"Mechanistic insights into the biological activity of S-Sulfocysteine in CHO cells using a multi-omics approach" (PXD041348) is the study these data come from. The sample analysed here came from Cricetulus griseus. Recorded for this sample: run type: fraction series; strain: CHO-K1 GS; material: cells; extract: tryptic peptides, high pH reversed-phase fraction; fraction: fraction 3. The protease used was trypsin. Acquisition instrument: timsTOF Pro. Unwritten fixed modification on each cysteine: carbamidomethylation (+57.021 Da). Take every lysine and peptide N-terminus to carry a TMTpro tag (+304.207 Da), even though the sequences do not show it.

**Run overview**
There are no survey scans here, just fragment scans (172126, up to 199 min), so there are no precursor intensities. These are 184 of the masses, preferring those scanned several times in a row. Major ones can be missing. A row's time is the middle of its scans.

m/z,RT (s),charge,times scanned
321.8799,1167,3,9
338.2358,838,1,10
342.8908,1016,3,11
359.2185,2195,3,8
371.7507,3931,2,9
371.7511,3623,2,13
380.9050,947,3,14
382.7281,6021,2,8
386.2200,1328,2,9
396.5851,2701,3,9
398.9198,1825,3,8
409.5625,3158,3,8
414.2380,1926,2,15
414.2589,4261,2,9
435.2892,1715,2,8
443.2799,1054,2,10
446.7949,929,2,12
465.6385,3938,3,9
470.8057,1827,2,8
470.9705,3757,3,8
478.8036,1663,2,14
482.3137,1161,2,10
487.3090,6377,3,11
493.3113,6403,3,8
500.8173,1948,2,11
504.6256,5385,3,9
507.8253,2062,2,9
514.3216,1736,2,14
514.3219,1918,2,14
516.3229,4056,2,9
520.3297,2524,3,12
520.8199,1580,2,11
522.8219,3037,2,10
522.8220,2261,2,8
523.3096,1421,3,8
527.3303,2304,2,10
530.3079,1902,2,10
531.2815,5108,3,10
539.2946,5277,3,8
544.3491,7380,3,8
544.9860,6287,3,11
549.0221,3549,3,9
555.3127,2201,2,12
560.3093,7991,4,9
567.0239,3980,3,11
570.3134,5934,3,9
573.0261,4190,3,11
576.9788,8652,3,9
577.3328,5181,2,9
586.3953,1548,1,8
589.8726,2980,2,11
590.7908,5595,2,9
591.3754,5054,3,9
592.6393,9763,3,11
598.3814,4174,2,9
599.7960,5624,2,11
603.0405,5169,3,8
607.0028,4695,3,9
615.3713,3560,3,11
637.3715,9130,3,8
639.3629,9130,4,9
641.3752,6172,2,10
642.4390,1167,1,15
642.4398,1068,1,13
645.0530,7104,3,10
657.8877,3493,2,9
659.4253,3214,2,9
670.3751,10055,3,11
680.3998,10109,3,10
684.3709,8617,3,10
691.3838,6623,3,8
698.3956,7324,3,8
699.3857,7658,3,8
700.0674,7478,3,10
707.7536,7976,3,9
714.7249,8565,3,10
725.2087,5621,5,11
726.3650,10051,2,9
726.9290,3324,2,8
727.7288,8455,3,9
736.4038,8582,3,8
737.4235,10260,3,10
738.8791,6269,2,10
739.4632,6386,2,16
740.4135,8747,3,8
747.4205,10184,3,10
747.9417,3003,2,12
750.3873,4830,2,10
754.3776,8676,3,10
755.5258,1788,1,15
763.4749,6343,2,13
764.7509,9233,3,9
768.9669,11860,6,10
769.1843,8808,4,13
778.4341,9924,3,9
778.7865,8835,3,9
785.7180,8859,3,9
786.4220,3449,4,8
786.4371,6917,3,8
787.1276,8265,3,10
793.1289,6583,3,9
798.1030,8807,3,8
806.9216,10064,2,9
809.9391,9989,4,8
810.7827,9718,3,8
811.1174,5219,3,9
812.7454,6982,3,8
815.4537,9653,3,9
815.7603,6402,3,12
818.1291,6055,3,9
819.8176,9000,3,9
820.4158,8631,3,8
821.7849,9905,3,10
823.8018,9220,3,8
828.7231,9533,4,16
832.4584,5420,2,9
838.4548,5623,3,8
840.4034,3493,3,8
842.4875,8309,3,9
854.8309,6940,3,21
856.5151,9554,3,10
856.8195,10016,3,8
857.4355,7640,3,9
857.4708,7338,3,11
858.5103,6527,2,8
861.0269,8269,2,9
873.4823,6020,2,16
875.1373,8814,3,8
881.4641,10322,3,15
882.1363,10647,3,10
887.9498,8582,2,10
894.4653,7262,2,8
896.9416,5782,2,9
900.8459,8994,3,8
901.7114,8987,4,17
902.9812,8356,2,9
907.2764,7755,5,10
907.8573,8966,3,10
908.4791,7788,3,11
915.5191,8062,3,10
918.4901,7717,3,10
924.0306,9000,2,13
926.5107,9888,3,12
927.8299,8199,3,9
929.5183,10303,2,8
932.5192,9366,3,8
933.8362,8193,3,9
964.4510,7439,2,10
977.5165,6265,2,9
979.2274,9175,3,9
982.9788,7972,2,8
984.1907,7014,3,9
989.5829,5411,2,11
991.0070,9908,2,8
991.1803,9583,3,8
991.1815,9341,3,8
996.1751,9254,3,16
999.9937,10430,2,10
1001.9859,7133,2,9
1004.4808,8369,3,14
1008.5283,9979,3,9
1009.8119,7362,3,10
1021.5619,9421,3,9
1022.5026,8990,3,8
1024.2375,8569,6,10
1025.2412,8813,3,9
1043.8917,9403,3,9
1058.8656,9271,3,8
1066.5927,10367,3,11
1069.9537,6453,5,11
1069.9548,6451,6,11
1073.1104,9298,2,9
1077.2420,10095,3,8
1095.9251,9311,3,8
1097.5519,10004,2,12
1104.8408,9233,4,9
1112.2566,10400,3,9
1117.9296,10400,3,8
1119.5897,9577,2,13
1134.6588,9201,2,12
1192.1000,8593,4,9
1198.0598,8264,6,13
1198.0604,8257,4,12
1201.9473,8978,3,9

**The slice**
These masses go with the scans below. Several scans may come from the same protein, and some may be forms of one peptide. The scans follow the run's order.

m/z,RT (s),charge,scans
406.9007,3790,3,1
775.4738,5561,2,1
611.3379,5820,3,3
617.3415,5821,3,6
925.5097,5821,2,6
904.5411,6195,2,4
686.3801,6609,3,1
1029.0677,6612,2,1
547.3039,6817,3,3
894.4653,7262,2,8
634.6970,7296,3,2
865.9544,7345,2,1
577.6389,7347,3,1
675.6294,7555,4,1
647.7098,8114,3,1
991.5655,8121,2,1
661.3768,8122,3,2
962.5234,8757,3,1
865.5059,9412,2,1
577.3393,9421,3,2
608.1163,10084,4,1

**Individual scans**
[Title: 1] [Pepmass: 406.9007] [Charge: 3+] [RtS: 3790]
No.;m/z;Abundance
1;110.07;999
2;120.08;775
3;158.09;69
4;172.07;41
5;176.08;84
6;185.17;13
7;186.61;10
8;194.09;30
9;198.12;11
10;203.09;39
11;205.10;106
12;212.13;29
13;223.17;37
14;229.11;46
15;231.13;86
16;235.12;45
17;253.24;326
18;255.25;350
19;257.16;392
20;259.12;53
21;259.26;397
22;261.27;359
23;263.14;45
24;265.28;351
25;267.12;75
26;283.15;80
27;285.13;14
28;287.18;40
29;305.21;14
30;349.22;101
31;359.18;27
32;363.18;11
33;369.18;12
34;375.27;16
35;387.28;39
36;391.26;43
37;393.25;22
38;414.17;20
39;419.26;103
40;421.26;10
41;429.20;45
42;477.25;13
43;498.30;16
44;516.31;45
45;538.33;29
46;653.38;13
Labelled peaks: {"110.07": "imm H", "120.08": "imm F", "158.09": "y1-NH3", "257.16": "y2-NH3", "305.21": "cleaved tag", "387.28": "y3", "391.26": "a1", "414.17": "int(FHE)", "419.26": "b1", "498.30": "y4-H2O", "516.31": "y4", "538.33": "a2", "653.38": "y5"}
Shortlist:
1. NFHELVR (confidence 0.90)
Protein: DNA repair protein RAD50 (Rad50, A0A9J7GEE0)

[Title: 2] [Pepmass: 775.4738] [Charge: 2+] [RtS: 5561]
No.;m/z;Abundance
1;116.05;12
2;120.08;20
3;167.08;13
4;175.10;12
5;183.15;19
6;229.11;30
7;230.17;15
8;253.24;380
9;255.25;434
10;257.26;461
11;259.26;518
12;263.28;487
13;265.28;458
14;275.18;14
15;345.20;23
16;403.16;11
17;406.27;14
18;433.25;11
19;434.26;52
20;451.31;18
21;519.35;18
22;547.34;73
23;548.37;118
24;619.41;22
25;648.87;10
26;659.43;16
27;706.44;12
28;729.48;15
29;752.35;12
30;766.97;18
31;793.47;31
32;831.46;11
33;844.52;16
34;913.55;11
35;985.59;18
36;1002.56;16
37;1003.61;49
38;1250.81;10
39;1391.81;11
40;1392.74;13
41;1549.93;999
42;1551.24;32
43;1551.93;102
Labelled peaks: {"434.26": "b1", "547.34": "b2", "548.37": "y2", "619.41": "y3", "706.44": "y4", "766.97": "parent-NH3 2+", "793.47": "y5", "985.59": "y7-H2O", "1003.61": "y7", "1549.93": "parent"}
Shortlist:
1. EIPLSSAPK (confidence 0.90)
Protein: Protein SYS1 homolog (LOC100764663, A0A8C2LCE4)

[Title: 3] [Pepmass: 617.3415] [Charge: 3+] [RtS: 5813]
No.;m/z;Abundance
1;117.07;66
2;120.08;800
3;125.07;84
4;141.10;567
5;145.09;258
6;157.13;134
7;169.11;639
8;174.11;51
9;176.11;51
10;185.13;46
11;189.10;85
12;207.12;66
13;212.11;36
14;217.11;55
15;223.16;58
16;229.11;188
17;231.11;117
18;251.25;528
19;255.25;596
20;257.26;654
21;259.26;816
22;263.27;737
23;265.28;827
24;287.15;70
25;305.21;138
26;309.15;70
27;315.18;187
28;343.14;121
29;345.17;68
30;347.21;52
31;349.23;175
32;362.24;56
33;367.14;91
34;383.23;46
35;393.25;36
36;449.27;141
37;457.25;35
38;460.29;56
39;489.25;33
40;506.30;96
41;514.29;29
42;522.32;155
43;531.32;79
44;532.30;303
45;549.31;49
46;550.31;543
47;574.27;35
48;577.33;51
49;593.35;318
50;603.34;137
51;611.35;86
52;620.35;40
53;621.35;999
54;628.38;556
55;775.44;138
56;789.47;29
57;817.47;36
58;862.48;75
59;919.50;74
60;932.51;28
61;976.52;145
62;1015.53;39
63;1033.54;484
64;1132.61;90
Labelled peaks: {"120.08": "imm F", "305.21": "cleaved tag", "347.21": "y3", "362.24": "b1", "449.27": "b2", "460.29": "y4", "514.29": "y5-NH3", "522.32": "a3", "531.32": "y5", "532.30": "b3-H2O", "550.31": "b3", "593.35": "a4", "603.34": "b4-H2O", "611.35": "y6-NH3", "621.35": "b4", "628.38": "y6", "775.44": "y7", "789.47": "a6", "817.47": "b6", "862.48": "y8", "919.50": "y9", "976.52": "y10", "1015.53": "y11-H2O", "1033.54": "y11", "1132.61": "y12"}
Shortlist:
1. GSTAPVGGGSFPAITAR (confidence 0.99)
Protein: Protein disulfide-isomerase A6 (Pdia6, A0A8C2MCQ6)

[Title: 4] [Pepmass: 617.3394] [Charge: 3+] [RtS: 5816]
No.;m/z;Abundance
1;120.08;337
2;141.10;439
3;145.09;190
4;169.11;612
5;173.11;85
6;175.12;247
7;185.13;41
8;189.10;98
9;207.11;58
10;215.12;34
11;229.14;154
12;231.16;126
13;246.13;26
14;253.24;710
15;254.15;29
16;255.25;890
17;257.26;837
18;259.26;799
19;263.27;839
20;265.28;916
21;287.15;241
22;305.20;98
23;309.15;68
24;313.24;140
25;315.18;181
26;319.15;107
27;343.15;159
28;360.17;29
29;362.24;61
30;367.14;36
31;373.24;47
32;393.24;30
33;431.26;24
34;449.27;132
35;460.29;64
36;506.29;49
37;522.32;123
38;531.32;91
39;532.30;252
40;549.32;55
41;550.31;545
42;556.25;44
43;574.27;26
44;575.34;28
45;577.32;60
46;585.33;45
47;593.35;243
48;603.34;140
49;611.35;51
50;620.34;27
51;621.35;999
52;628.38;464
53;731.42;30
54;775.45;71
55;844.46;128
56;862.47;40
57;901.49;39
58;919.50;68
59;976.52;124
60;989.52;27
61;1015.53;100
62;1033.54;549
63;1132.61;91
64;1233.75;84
Same precursor as scan 3 and at about the same time. The peaks in common include that scan's y5, y6, y7, y8, y9, y10, y11 and y12.
Labelled peaks: {"120.08": "imm F", "175.12": "y1", "362.24": "b1", "431.26": "b2-H2O", "449.27": "b2", "460.29": "y4", "522.32": "a3", "531.32": "y5", "532.30": "b3-H2O", "550.31": "b3", "593.35": "a4", "603.34": "b4-H2O", "621.35": "b4", "628.38": "y6", "775.45": "y7", "844.46": "y8-H2O", "862.47": "y8", "901.49": "y9-H2O", "919.50": "y9", "976.52": "y10", "1015.53": "y11-H2O", "1033.54": "y11", "1132.61": "y12"}
Shortlist:
1. GSTAPVGGGSFPAITAR (confidence 0.99)
Protein: Protein disulfide-isomerase A6 (Pdia6, A0A8C2MCQ6)

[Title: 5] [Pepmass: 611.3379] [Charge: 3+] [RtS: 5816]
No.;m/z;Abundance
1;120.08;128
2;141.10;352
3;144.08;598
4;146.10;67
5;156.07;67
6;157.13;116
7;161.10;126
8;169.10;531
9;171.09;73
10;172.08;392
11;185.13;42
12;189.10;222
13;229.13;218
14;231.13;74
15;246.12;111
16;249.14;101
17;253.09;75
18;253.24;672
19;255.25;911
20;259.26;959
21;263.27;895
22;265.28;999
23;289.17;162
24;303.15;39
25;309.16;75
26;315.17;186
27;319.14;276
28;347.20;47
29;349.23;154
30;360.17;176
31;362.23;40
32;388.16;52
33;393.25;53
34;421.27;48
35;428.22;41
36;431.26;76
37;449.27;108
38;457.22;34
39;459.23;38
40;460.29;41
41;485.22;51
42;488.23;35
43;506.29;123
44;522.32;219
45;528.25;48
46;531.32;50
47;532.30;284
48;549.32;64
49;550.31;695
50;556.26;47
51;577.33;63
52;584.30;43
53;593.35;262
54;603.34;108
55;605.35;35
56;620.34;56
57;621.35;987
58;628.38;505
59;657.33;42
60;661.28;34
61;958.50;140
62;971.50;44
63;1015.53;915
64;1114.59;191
Compared with scan 4, this peptide measures about 18.00 Da lighter. The peaks in common include scan 4's b1, b2, b3, b4, y4, y5 and y6. Moved by the same mass: scan 4's y10 to 958.50, y11 to 1015.53, y12 to 1114.59.
Labelled peaks: {"120.08": "imm F", "229.13": "y2-NH3", "347.20": "y3", "362.23": "b1", "421.27": "a2", "431.26": "b2-H2O", "449.27": "b2", "460.29": "y4", "522.32": "a3", "531.32": "y5", "532.30": "b3-H2O", "550.31": "b3", "593.35": "a4", "603.34": "b4-H2O", "621.35": "b4", "628.38": "y6", "958.50": "y10", "1015.53": "y11", "1114.59": "y12"}
Shortlist:
1. GSTAPVGGGS(-18.01)FPAITAR (confidence 0.85)
2. other (confidence 0.15)
Protein: Protein disulfide-isomerase A6 (Pdia6, A0A8C2MCQ6)

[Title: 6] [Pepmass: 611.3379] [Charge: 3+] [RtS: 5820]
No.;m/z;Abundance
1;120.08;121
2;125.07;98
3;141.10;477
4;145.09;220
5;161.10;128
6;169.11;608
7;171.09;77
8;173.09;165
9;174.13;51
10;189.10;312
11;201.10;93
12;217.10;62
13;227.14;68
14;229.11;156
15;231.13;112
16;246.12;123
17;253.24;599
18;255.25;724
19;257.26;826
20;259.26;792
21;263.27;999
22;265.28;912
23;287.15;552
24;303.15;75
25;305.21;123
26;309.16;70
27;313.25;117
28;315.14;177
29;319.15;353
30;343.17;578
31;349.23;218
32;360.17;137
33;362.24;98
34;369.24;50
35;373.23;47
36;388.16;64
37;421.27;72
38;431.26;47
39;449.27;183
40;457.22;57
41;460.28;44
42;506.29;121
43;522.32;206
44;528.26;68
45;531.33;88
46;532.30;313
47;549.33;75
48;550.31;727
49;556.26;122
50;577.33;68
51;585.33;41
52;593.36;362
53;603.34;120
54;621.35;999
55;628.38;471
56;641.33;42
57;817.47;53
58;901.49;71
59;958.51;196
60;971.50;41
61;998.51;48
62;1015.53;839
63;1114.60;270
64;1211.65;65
Same precursor as scan 5 and at about the same time. The peaks in common include scan 5's b3, b4, y4, y5, y6, y10, y11 and y12.
Labelled peaks: {"120.08": "imm F", "305.21": "cleaved tag", "362.24": "b1", "421.27": "a2", "431.26": "b2-H2O", "449.27": "b2", "460.28": "y4", "522.32": "a3", "531.33": "y5", "532.30": "b3-H2O", "550.31": "b3", "593.36": "a4", "603.34": "b4-H2O", "621.35": "b4", "628.38": "y6", "817.47": "b6", "901.49": "y9", "958.51": "y10", "998.51": "y11-NH3", "1015.53": "y11", "1114.60": "y12", "1211.65": "y13"}
Shortlist:
1. GSTAPVGGGS(-18.01)FPAITAR (confidence 0.85)
2. other (confidence 0.15)
Protein: Protein disulfide-isomerase A6 (Pdia6, A0A8C2MCQ6)

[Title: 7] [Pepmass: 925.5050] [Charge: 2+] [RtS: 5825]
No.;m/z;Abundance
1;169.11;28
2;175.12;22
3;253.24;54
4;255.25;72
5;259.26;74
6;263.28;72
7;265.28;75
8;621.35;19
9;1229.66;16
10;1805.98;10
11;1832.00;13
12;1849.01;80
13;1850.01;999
Labelled peaks: {"175.12": "y1", "621.35": "b4", "1229.66": "y13", "1850.01": "parent"}
Shortlist:
1. GSTAPVGGGSFPAITAR (confidence 0.60)
2. other (confidence 0.40)
Protein: Protein disulfide-isomerase A6 (Pdia6, A0A8C2MCQ6), if the peptide is right

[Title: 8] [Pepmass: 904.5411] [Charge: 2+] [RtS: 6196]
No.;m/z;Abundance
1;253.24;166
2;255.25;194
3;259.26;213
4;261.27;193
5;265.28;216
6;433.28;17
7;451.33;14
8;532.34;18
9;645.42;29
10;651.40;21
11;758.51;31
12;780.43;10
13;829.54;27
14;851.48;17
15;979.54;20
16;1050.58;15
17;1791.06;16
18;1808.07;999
Labelled peaks: {"433.28": "b1", "532.34": "b2", "645.42": "b3", "651.40": "y3", "758.51": "b4", "780.43": "y4", "829.54": "b5", "851.48": "y5", "979.54": "y6", "1050.58": "y7", "1808.07": "parent"}
Shortlist:
1. QVLLAQAEAEK (confidence 0.90)
Protein: Flotillin (A0A8C2QFH0)

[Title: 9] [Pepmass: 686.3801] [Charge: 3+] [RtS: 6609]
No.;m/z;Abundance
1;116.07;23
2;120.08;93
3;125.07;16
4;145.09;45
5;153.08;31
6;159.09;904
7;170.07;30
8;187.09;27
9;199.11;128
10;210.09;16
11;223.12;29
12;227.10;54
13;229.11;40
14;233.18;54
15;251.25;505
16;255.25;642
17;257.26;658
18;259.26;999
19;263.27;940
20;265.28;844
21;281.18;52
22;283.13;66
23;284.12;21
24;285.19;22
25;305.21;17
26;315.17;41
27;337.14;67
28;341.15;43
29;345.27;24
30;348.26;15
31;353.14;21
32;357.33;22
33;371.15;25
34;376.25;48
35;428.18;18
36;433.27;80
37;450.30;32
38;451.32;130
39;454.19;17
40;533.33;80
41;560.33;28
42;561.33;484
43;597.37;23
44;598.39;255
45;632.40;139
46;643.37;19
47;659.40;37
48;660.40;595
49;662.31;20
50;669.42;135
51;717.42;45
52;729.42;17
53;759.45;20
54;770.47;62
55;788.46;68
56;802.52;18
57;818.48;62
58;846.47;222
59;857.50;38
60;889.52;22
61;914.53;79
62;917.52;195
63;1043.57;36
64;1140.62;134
Labelled peaks: {"120.08": "imm F", "159.09": "imm W", "284.12": "int(PEG)", "305.21": "cleaved tag", "348.26": "a1", "371.15": "int(PEGS)", "376.25": "b1", "433.27": "b2", "451.32": "y1", "533.33": "a3", "561.33": "b3", "598.39": "y2", "632.40": "a4", "643.37": "b4-NH3", "660.40": "b4", "669.42": "y3", "770.47": "y4", "818.48": "a5", "846.47": "b5", "857.50": "y5", "889.52": "a6", "914.53": "y6", "917.52": "b6", "1043.57": "y7", "1140.62": "y8"}
Shortlist:
1. AGQVWAPEGSTAFK (confidence 0.99)
Protein: Mannosyltransferase (Alg9, A0A8C2MBQ4)

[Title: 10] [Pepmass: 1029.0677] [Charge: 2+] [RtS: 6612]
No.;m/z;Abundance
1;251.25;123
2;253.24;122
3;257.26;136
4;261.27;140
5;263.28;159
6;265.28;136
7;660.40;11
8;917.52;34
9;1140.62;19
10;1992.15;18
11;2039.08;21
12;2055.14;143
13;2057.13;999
Same neutral mass as scan 9, in a different charge state and at about the same time. Shared peaks include scan 9's b4, b6 and y8.
Labelled peaks: {"660.40": "b4", "917.52": "b6", "1140.62": "y8", "2057.13": "parent"}
Shortlist:
1. AGQVWAPEGSTAFK (confidence 0.60)
2. other (confidence 0.40)
Protein: Mannosyltransferase (Alg9, A0A8C2MBQ4), if the peptide is right

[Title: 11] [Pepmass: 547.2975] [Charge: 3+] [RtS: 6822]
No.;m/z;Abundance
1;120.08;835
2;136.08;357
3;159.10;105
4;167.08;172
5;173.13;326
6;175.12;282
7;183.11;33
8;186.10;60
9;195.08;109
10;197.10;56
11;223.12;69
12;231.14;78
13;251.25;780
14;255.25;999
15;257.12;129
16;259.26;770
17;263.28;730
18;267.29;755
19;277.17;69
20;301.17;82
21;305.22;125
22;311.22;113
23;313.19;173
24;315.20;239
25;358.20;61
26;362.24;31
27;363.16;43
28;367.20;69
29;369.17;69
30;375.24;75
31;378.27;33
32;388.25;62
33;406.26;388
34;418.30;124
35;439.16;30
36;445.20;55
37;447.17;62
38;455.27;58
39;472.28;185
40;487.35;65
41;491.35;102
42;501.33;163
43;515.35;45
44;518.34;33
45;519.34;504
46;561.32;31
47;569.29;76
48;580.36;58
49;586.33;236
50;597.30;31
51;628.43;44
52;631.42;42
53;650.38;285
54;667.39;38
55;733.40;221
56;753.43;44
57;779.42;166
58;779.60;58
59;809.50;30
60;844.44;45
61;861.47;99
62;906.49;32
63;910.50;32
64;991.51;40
Labelled peaks: {"120.08": "imm F", "175.12": "y1", "358.20": "y3-NH3", "367.20": "y6 2+", "375.24": "y3", "378.27": "a1", "406.26": "b1", "455.27": "y4-NH3", "472.28": "y4", "491.35": "a2", "501.33": "b2-H2O", "519.34": "b2", "586.33": "y5", "650.38": "b3", "733.40": "y6", "779.42": "b4", "844.44": "y7-NH3", "861.47": "y7"}
Shortlist:
1. TIMEQFNPSLR (confidence 0.99)
Protein: BAR/IMD domain-containing adapter protein 2 (BAIAP2, Q60437)

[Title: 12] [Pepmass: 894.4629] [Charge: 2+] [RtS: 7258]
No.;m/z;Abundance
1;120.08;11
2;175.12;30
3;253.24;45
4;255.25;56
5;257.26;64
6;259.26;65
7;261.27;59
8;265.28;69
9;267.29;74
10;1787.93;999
Labelled peaks: {"120.08": "imm F", "175.12": "y1", "1787.93": "parent"}
Shortlist:
1. GSFSEQGINEFLR (confidence 0.60)
2. other (confidence 0.40)
Protein: Protein disulfide-isomerase A6 (Pdia6, A0A8C2MCQ6), if the peptide is right

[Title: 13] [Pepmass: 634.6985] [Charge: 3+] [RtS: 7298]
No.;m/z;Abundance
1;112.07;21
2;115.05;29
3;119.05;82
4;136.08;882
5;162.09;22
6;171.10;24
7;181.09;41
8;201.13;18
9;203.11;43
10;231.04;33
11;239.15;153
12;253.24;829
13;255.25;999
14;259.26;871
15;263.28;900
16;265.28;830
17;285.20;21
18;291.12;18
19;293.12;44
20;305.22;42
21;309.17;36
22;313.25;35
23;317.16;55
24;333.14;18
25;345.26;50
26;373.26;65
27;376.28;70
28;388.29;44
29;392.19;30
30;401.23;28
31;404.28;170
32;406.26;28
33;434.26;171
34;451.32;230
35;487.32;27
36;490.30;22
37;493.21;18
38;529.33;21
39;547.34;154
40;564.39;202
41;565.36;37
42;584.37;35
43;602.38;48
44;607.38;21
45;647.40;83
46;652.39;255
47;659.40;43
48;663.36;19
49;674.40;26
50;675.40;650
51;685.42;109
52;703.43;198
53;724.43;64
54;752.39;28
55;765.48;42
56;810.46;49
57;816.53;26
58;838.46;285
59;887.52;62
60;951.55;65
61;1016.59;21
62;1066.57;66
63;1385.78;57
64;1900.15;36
Labelled peaks: {"136.08": "imm Y", "305.22": "cleaved tag", "406.26": "a1", "434.26": "b1", "451.32": "y1", "529.33": "b2-H2O", "547.34": "b2", "565.36": "y2", "647.40": "a3", "652.39": "y3", "675.40": "b3", "765.48": "y4", "838.46": "b4", "951.55": "b5", "1066.57": "b6"}
Shortlist:
1. ELQYIDAISNK (confidence 0.99)
Protein: BAR/IMD domain-containing adapter protein 2 (BAIAP2, Q60437)

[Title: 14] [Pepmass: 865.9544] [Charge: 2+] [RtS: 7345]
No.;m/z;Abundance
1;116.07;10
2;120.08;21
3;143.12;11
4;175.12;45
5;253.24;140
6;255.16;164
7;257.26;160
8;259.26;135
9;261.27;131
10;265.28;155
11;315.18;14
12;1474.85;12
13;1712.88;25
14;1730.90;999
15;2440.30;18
Labelled peaks: {"120.08": "imm F", "175.12": "y1", "1730.90": "parent"}
Shortlist:
1. SFSEQGINEFLR (confidence 0.60)
2. other (confidence 0.40)
Protein: Protein disulfide-isomerase A6 (Pdia6, A0A8C2MCQ6), if the peptide is right

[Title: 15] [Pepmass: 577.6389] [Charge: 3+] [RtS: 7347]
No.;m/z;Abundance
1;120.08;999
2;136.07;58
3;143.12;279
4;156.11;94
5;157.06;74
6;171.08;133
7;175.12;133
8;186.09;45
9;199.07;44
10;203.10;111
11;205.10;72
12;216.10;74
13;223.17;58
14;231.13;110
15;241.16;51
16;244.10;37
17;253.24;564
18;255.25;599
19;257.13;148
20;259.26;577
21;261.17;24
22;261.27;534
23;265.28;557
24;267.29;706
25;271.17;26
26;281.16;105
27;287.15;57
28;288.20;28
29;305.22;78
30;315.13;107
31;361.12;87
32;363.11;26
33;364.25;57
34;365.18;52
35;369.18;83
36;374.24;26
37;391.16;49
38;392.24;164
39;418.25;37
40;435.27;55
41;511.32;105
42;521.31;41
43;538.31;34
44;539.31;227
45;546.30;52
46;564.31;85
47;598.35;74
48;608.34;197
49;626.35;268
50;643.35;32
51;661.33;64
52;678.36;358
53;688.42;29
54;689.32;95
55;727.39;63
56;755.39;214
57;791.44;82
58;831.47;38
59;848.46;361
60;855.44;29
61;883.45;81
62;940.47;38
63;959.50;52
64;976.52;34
Labelled peaks: {"120.08": "imm F", "175.12": "y1", "271.17": "y2-NH3", "288.20": "y2", "315.13": "int(EQG)", "364.25": "a1", "391.16": "int(NEF)", "392.24": "b1", "418.25": "y3-NH3", "435.27": "y3", "511.32": "a2", "521.31": "b2-H2O", "539.31": "b2", "546.30": "y4-H2O", "564.31": "y4", "598.35": "a3", "608.34": "b3-H2O", "626.35": "b3", "661.33": "y5-NH3", "678.36": "y5", "727.39": "a4", "755.39": "b4", "791.44": "y6", "848.46": "y7", "883.45": "b5", "940.47": "b6", "959.50": "y8-NH3", "976.52": "y8"}
Shortlist:
1. SFSEQGINEFLR (confidence 0.99)
Protein: Protein disulfide-isomerase A6 (Pdia6, A0A8C2MCQ6)

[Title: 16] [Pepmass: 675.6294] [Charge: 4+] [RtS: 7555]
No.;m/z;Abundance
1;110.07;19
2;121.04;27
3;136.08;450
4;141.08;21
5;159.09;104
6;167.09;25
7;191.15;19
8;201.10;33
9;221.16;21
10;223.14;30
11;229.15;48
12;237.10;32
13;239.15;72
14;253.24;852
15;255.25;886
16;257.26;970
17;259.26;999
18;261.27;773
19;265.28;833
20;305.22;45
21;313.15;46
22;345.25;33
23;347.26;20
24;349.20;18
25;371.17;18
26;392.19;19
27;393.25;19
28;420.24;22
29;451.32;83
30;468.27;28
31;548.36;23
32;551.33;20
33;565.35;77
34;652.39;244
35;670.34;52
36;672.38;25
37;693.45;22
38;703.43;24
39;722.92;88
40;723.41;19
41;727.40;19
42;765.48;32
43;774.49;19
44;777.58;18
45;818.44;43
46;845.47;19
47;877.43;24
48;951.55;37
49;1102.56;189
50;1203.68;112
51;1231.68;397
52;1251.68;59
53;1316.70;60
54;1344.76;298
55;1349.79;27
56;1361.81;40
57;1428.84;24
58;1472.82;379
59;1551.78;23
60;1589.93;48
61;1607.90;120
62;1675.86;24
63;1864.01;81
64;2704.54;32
Compared with scan 13, this peptide measures about 797.41 Da heavier. Recurring here: that scan's y1, y2, y3 and y4. Moved by the same mass: that scan's b1 to 1231.68 (b5 here), b2 to 1344.76 (b6 here), b3 to 1472.82 (b7 here), b6 to 1864.01 (b10 here).
Labelled peaks: {"136.08": "imm Y", "451.32": "y1", "468.27": "b1", "565.35": "y2", "652.39": "y3", "670.34": "b3", "765.48": "y4", "818.44": "b8 2+", "951.55": "y6", "1203.68": "a5", "1231.68": "b5", "1344.76": "b6", "1472.82": "b7", "1864.01": "b10"}
Shortlist:
1. YSDKELQYIDAISNK (confidence 0.99)
Protein: BAR/IMD domain-containing adapter protein 2 (BAIAP2, Q60437)

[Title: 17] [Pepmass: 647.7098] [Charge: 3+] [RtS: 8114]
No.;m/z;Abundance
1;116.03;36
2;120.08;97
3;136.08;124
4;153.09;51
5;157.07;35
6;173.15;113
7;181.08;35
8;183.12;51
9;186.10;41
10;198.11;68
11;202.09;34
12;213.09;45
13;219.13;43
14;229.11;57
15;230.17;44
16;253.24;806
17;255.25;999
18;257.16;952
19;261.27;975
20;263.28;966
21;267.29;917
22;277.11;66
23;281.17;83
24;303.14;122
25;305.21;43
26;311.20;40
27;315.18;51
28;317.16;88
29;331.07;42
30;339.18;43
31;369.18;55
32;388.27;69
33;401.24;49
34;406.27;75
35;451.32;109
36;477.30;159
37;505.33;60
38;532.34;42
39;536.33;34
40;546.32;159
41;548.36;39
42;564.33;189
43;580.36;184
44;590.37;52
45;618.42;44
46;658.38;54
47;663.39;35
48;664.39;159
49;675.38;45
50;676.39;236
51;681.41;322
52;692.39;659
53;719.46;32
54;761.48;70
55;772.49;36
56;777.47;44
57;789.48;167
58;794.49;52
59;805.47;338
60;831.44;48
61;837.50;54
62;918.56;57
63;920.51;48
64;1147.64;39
Labelled peaks: {"305.21": "cleaved tag", "406.27": "b1", "451.32": "y1", "477.30": "b2", "536.33": "a3", "546.32": "b3-H2O", "564.33": "b3", "580.36": "y2", "663.39": "y3-H2O", "664.39": "a4", "681.41": "y3", "692.39": "b4", "777.47": "y4-NH3", "794.49": "y4", "805.47": "b5", "918.56": "b6", "1147.64": "b8"}
Shortlist:
1. TASQLLNDLTEK (confidence 0.99)
Protein: DNA repair protein RAD50 (Rad50, A0A9J7GEE0)

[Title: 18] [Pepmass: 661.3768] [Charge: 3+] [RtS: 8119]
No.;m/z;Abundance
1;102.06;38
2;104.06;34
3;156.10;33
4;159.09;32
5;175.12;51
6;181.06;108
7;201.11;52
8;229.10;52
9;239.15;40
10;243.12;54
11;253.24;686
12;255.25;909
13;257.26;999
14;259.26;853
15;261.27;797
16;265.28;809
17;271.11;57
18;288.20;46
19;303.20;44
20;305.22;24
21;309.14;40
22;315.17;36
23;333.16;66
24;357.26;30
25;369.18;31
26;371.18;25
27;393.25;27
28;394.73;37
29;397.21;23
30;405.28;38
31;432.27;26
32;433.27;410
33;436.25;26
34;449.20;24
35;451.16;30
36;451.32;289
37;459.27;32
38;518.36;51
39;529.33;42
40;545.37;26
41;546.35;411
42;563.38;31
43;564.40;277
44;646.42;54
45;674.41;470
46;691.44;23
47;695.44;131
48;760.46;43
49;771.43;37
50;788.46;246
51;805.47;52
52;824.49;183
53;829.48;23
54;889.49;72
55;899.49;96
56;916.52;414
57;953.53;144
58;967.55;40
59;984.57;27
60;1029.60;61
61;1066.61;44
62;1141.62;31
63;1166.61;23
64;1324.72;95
Labelled peaks: {"102.06": "imm E", "305.22": "cleaved tag", "405.28": "a1", "433.27": "b1", "451.32": "y1", "518.36": "a2", "529.33": "b2-NH3", "546.35": "b2", "564.40": "y2", "646.42": "a3", "674.41": "b3", "695.44": "y3", "760.46": "a4", "771.43": "b4-NH3", "788.46": "b4", "824.49": "y4", "899.49": "b5-NH3", "916.52": "b5", "953.53": "y5", "1029.60": "b6", "1066.61": "y6", "1141.62": "b7-NH3"}
Shortlist:
1. QIQNQLEEMLK (confidence 0.99)
Protein: BAR/IMD domain-containing adapter protein 2 (BAIAP2, Q60437)

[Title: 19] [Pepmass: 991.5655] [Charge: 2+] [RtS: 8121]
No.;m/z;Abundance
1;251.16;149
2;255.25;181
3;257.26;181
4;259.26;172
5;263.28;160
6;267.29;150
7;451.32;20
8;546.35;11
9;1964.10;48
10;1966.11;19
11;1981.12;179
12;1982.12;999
Labelled peaks: {"451.32": "y1", "546.35": "b2", "1982.12": "parent"}
Shortlist:
1. QIQNQLEEMLK (confidence 0.60)
2. other (confidence 0.40)
Protein: BAR/IMD domain-containing adapter protein 2 (BAIAP2, Q60437), if the peptide is right

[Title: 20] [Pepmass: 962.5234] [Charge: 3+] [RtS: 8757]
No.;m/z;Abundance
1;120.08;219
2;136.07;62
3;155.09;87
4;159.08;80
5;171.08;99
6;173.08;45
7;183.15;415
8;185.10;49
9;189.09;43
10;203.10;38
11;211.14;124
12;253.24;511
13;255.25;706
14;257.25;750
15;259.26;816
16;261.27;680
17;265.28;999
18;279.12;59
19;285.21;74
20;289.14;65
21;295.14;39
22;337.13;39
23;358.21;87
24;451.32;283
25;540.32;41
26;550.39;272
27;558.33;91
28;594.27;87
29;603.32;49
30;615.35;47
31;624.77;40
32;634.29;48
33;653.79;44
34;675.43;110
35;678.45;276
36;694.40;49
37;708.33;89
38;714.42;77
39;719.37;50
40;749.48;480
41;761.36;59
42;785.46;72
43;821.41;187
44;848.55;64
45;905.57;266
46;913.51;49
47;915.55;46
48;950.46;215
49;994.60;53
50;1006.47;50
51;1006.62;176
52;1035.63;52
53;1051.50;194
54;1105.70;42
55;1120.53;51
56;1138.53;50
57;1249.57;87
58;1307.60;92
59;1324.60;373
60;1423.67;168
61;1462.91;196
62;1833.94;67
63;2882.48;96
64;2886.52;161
Labelled peaks: {"120.08": "imm F", "358.21": "int(PLF)", "451.32": "y1", "550.39": "y2", "558.33": "int(PLFVT)", "615.35": "int(PLFVTG)", "678.45": "y3", "708.33": "b3", "749.48": "y4", "821.41": "b4", "848.55": "y5", "905.57": "y6", "950.46": "b5", "1006.62": "y7", "1051.50": "b6", "1105.70": "y8", "1120.53": "b7-H2O", "1138.53": "b7", "1249.57": "b8-H2O", "1324.60": "b9", "1423.67": "b10", "1462.91": "y11"}
Shortlist:
1. CENIETSEGVPLFVTGVAQVK (confidence 0.99)
Protein: Flotillin (A0A8C2QFH0)

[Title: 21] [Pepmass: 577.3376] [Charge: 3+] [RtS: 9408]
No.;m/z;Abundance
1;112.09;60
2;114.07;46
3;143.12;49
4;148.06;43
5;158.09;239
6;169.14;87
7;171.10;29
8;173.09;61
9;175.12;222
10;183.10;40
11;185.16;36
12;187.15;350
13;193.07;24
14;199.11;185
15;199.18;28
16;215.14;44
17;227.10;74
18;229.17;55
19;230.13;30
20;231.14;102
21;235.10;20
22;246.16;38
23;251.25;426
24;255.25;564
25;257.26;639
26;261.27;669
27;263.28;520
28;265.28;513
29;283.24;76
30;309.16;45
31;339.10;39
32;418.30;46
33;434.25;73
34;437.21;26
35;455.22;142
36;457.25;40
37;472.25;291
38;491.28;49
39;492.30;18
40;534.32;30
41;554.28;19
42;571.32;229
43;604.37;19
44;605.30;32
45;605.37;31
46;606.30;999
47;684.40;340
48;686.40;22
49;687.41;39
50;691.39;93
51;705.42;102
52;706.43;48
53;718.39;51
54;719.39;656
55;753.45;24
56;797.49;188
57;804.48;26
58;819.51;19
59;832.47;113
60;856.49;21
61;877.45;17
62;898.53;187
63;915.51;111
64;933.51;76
Labelled peaks: {"158.09": "y1-NH3", "175.12": "y1", "199.11": "int(PE-CO)", "227.10": "int(PE)", "246.16": "y2", "434.25": "b1", "455.22": "y4-NH3", "472.25": "y4", "491.28": "b2", "554.28": "y5-NH3", "571.32": "y5", "606.30": "b3", "684.40": "y6", "691.39": "a4", "719.39": "b4", "797.49": "y7", "804.48": "a5", "832.47": "b5", "898.53": "y8", "915.51": "b6-H2O", "933.51": "b6"}
Shortlist:
1. EGDLITLLVPEAR (confidence 0.99)
Protein: BAR/IMD domain-containing adapter protein 2 (BAIAP2, Q60437)

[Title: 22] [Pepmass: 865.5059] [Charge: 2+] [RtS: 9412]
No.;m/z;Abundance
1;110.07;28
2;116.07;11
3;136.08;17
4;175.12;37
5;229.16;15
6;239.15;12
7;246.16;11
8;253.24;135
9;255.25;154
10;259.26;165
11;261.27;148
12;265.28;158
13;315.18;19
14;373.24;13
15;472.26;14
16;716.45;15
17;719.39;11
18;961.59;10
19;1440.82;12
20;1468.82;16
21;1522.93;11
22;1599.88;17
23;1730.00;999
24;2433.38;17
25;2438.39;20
The same neutral mass as scan 21, at another charge and at about the same time. Recurring here: scan 21's b4, y1, y2 and y4.
Labelled peaks: {"175.12": "y1", "246.16": "y2", "472.26": "y4", "719.39": "b4", "1730.00": "parent"}
Shortlist:
1. EGDLITLLVPEAR (confidence 0.90)
Protein: BAR/IMD domain-containing adapter protein 2 (BAIAP2, Q60437)

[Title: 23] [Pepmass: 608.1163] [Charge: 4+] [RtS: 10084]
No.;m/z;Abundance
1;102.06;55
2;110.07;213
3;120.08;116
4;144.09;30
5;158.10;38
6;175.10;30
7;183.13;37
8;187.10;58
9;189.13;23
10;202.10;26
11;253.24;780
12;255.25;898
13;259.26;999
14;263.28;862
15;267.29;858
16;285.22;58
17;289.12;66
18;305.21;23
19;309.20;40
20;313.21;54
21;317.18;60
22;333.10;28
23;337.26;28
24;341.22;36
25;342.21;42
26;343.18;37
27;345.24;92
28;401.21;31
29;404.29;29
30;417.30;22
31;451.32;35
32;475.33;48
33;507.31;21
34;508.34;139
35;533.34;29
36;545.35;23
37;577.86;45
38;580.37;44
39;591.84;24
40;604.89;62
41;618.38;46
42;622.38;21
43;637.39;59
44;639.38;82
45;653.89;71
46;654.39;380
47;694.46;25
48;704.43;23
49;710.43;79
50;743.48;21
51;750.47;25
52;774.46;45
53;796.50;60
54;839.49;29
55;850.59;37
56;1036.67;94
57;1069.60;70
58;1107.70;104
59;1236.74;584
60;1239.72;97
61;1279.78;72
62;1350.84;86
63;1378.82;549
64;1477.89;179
Labelled peaks: {"102.06": "imm E", "305.21": "cleaved tag", "417.30": "b2-NH3 2+", "451.32": "y1", "508.34": "y2", "545.35": "b5-H2O 2+", "639.38": "y3", "654.39": "b7 2+", "850.59": "b2", "1036.67": "b4", "1107.70": "b5", "1236.74": "b6", "1378.82": "b8", "1477.89": "b9"}
Shortlist:
1. KIGEAEAAVIEAMGK (confidence 0.90)
Protein: Flotillin (A0A8C2QFH0)

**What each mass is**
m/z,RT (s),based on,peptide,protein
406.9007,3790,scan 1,NFHELVR,Rad50
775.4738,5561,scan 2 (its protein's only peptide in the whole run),EIPLSSAPK,Protein SYS1 homolog (A0A8C2LCE4) (rests on one peptide)
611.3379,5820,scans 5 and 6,GSTAPVGGGS(-18.01)FPAITAR,Pdia6
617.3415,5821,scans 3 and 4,GSTAPVGGGSFPAITAR,Pdia6
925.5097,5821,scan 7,GSTAPVGGGSFPAITAR (uncertain),"Pdia6, if the peptide is right"
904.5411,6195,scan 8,QVLLAQAEAEK,Flotillin (A0A8C2QFH0)
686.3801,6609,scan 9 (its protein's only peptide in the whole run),AGQVWAPEGSTAFK,Alg9 (rests on one peptide)
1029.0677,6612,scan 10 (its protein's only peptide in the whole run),AGQVWAPEGSTAFK (uncertain),"Alg9, if the peptide is right (rests on one peptide)"
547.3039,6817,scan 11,TIMEQFNPSLR,BAIAP2
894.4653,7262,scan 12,GSFSEQGINEFLR (uncertain),"Pdia6, if the peptide is right"
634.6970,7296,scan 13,ELQYIDAISNK,BAIAP2
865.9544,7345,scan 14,SFSEQGINEFLR (uncertain),"Pdia6, if the peptide is right"
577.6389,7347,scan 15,SFSEQGINEFLR,Pdia6
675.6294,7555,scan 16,YSDKELQYIDAISNK,BAIAP2
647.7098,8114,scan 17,TASQLLNDLTEK,Rad50
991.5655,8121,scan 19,QIQNQLEEMLK (uncertain),"BAIAP2, if the peptide is right"
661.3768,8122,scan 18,QIQNQLEEMLK,BAIAP2
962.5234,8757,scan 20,CENIETSEGVPLFVTGVAQVK,Flotillin (A0A8C2QFH0)
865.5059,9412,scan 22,EGDLITLLVPEAR,BAIAP2
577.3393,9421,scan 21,EGDLITLLVPEAR,BAIAP2
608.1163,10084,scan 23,KIGEAEAAVIEAMGK,Flotillin (A0A8C2QFH0)

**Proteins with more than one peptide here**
- Scans 1 and 17: 2 peptides of DNA repair protein RAD50 (Rad50, A0A9J7GEE0). These scans cover residues 395-401 and 410-421 of its 1312 residues.
- Scans 3, 4, 5, 6 and 15: 2 peptides of Protein disulfide-isomerase A6 (Pdia6, A0A8C2MCQ6). These scans cover residues 380-391 and 398-414 of its 445 residues. Scans 7, 12 and 14 may belong here too.
- Scans 8, 20 and 23: 3 peptides of Flotillin (A0A8C2QFH0). These scans cover residues 39-59, 291-301 and 304-318 of its 411 residues.
- Scans 11, 13, 16, 18, 21 and 22: 5 peptides of BAR/IMD domain-containing adapter protein 2 (BAIAP2, Q60437). These scans cover residues 19-29, 85-95, 157-171 and 399-411 of its 521 residues. Scan 19 may belong here too.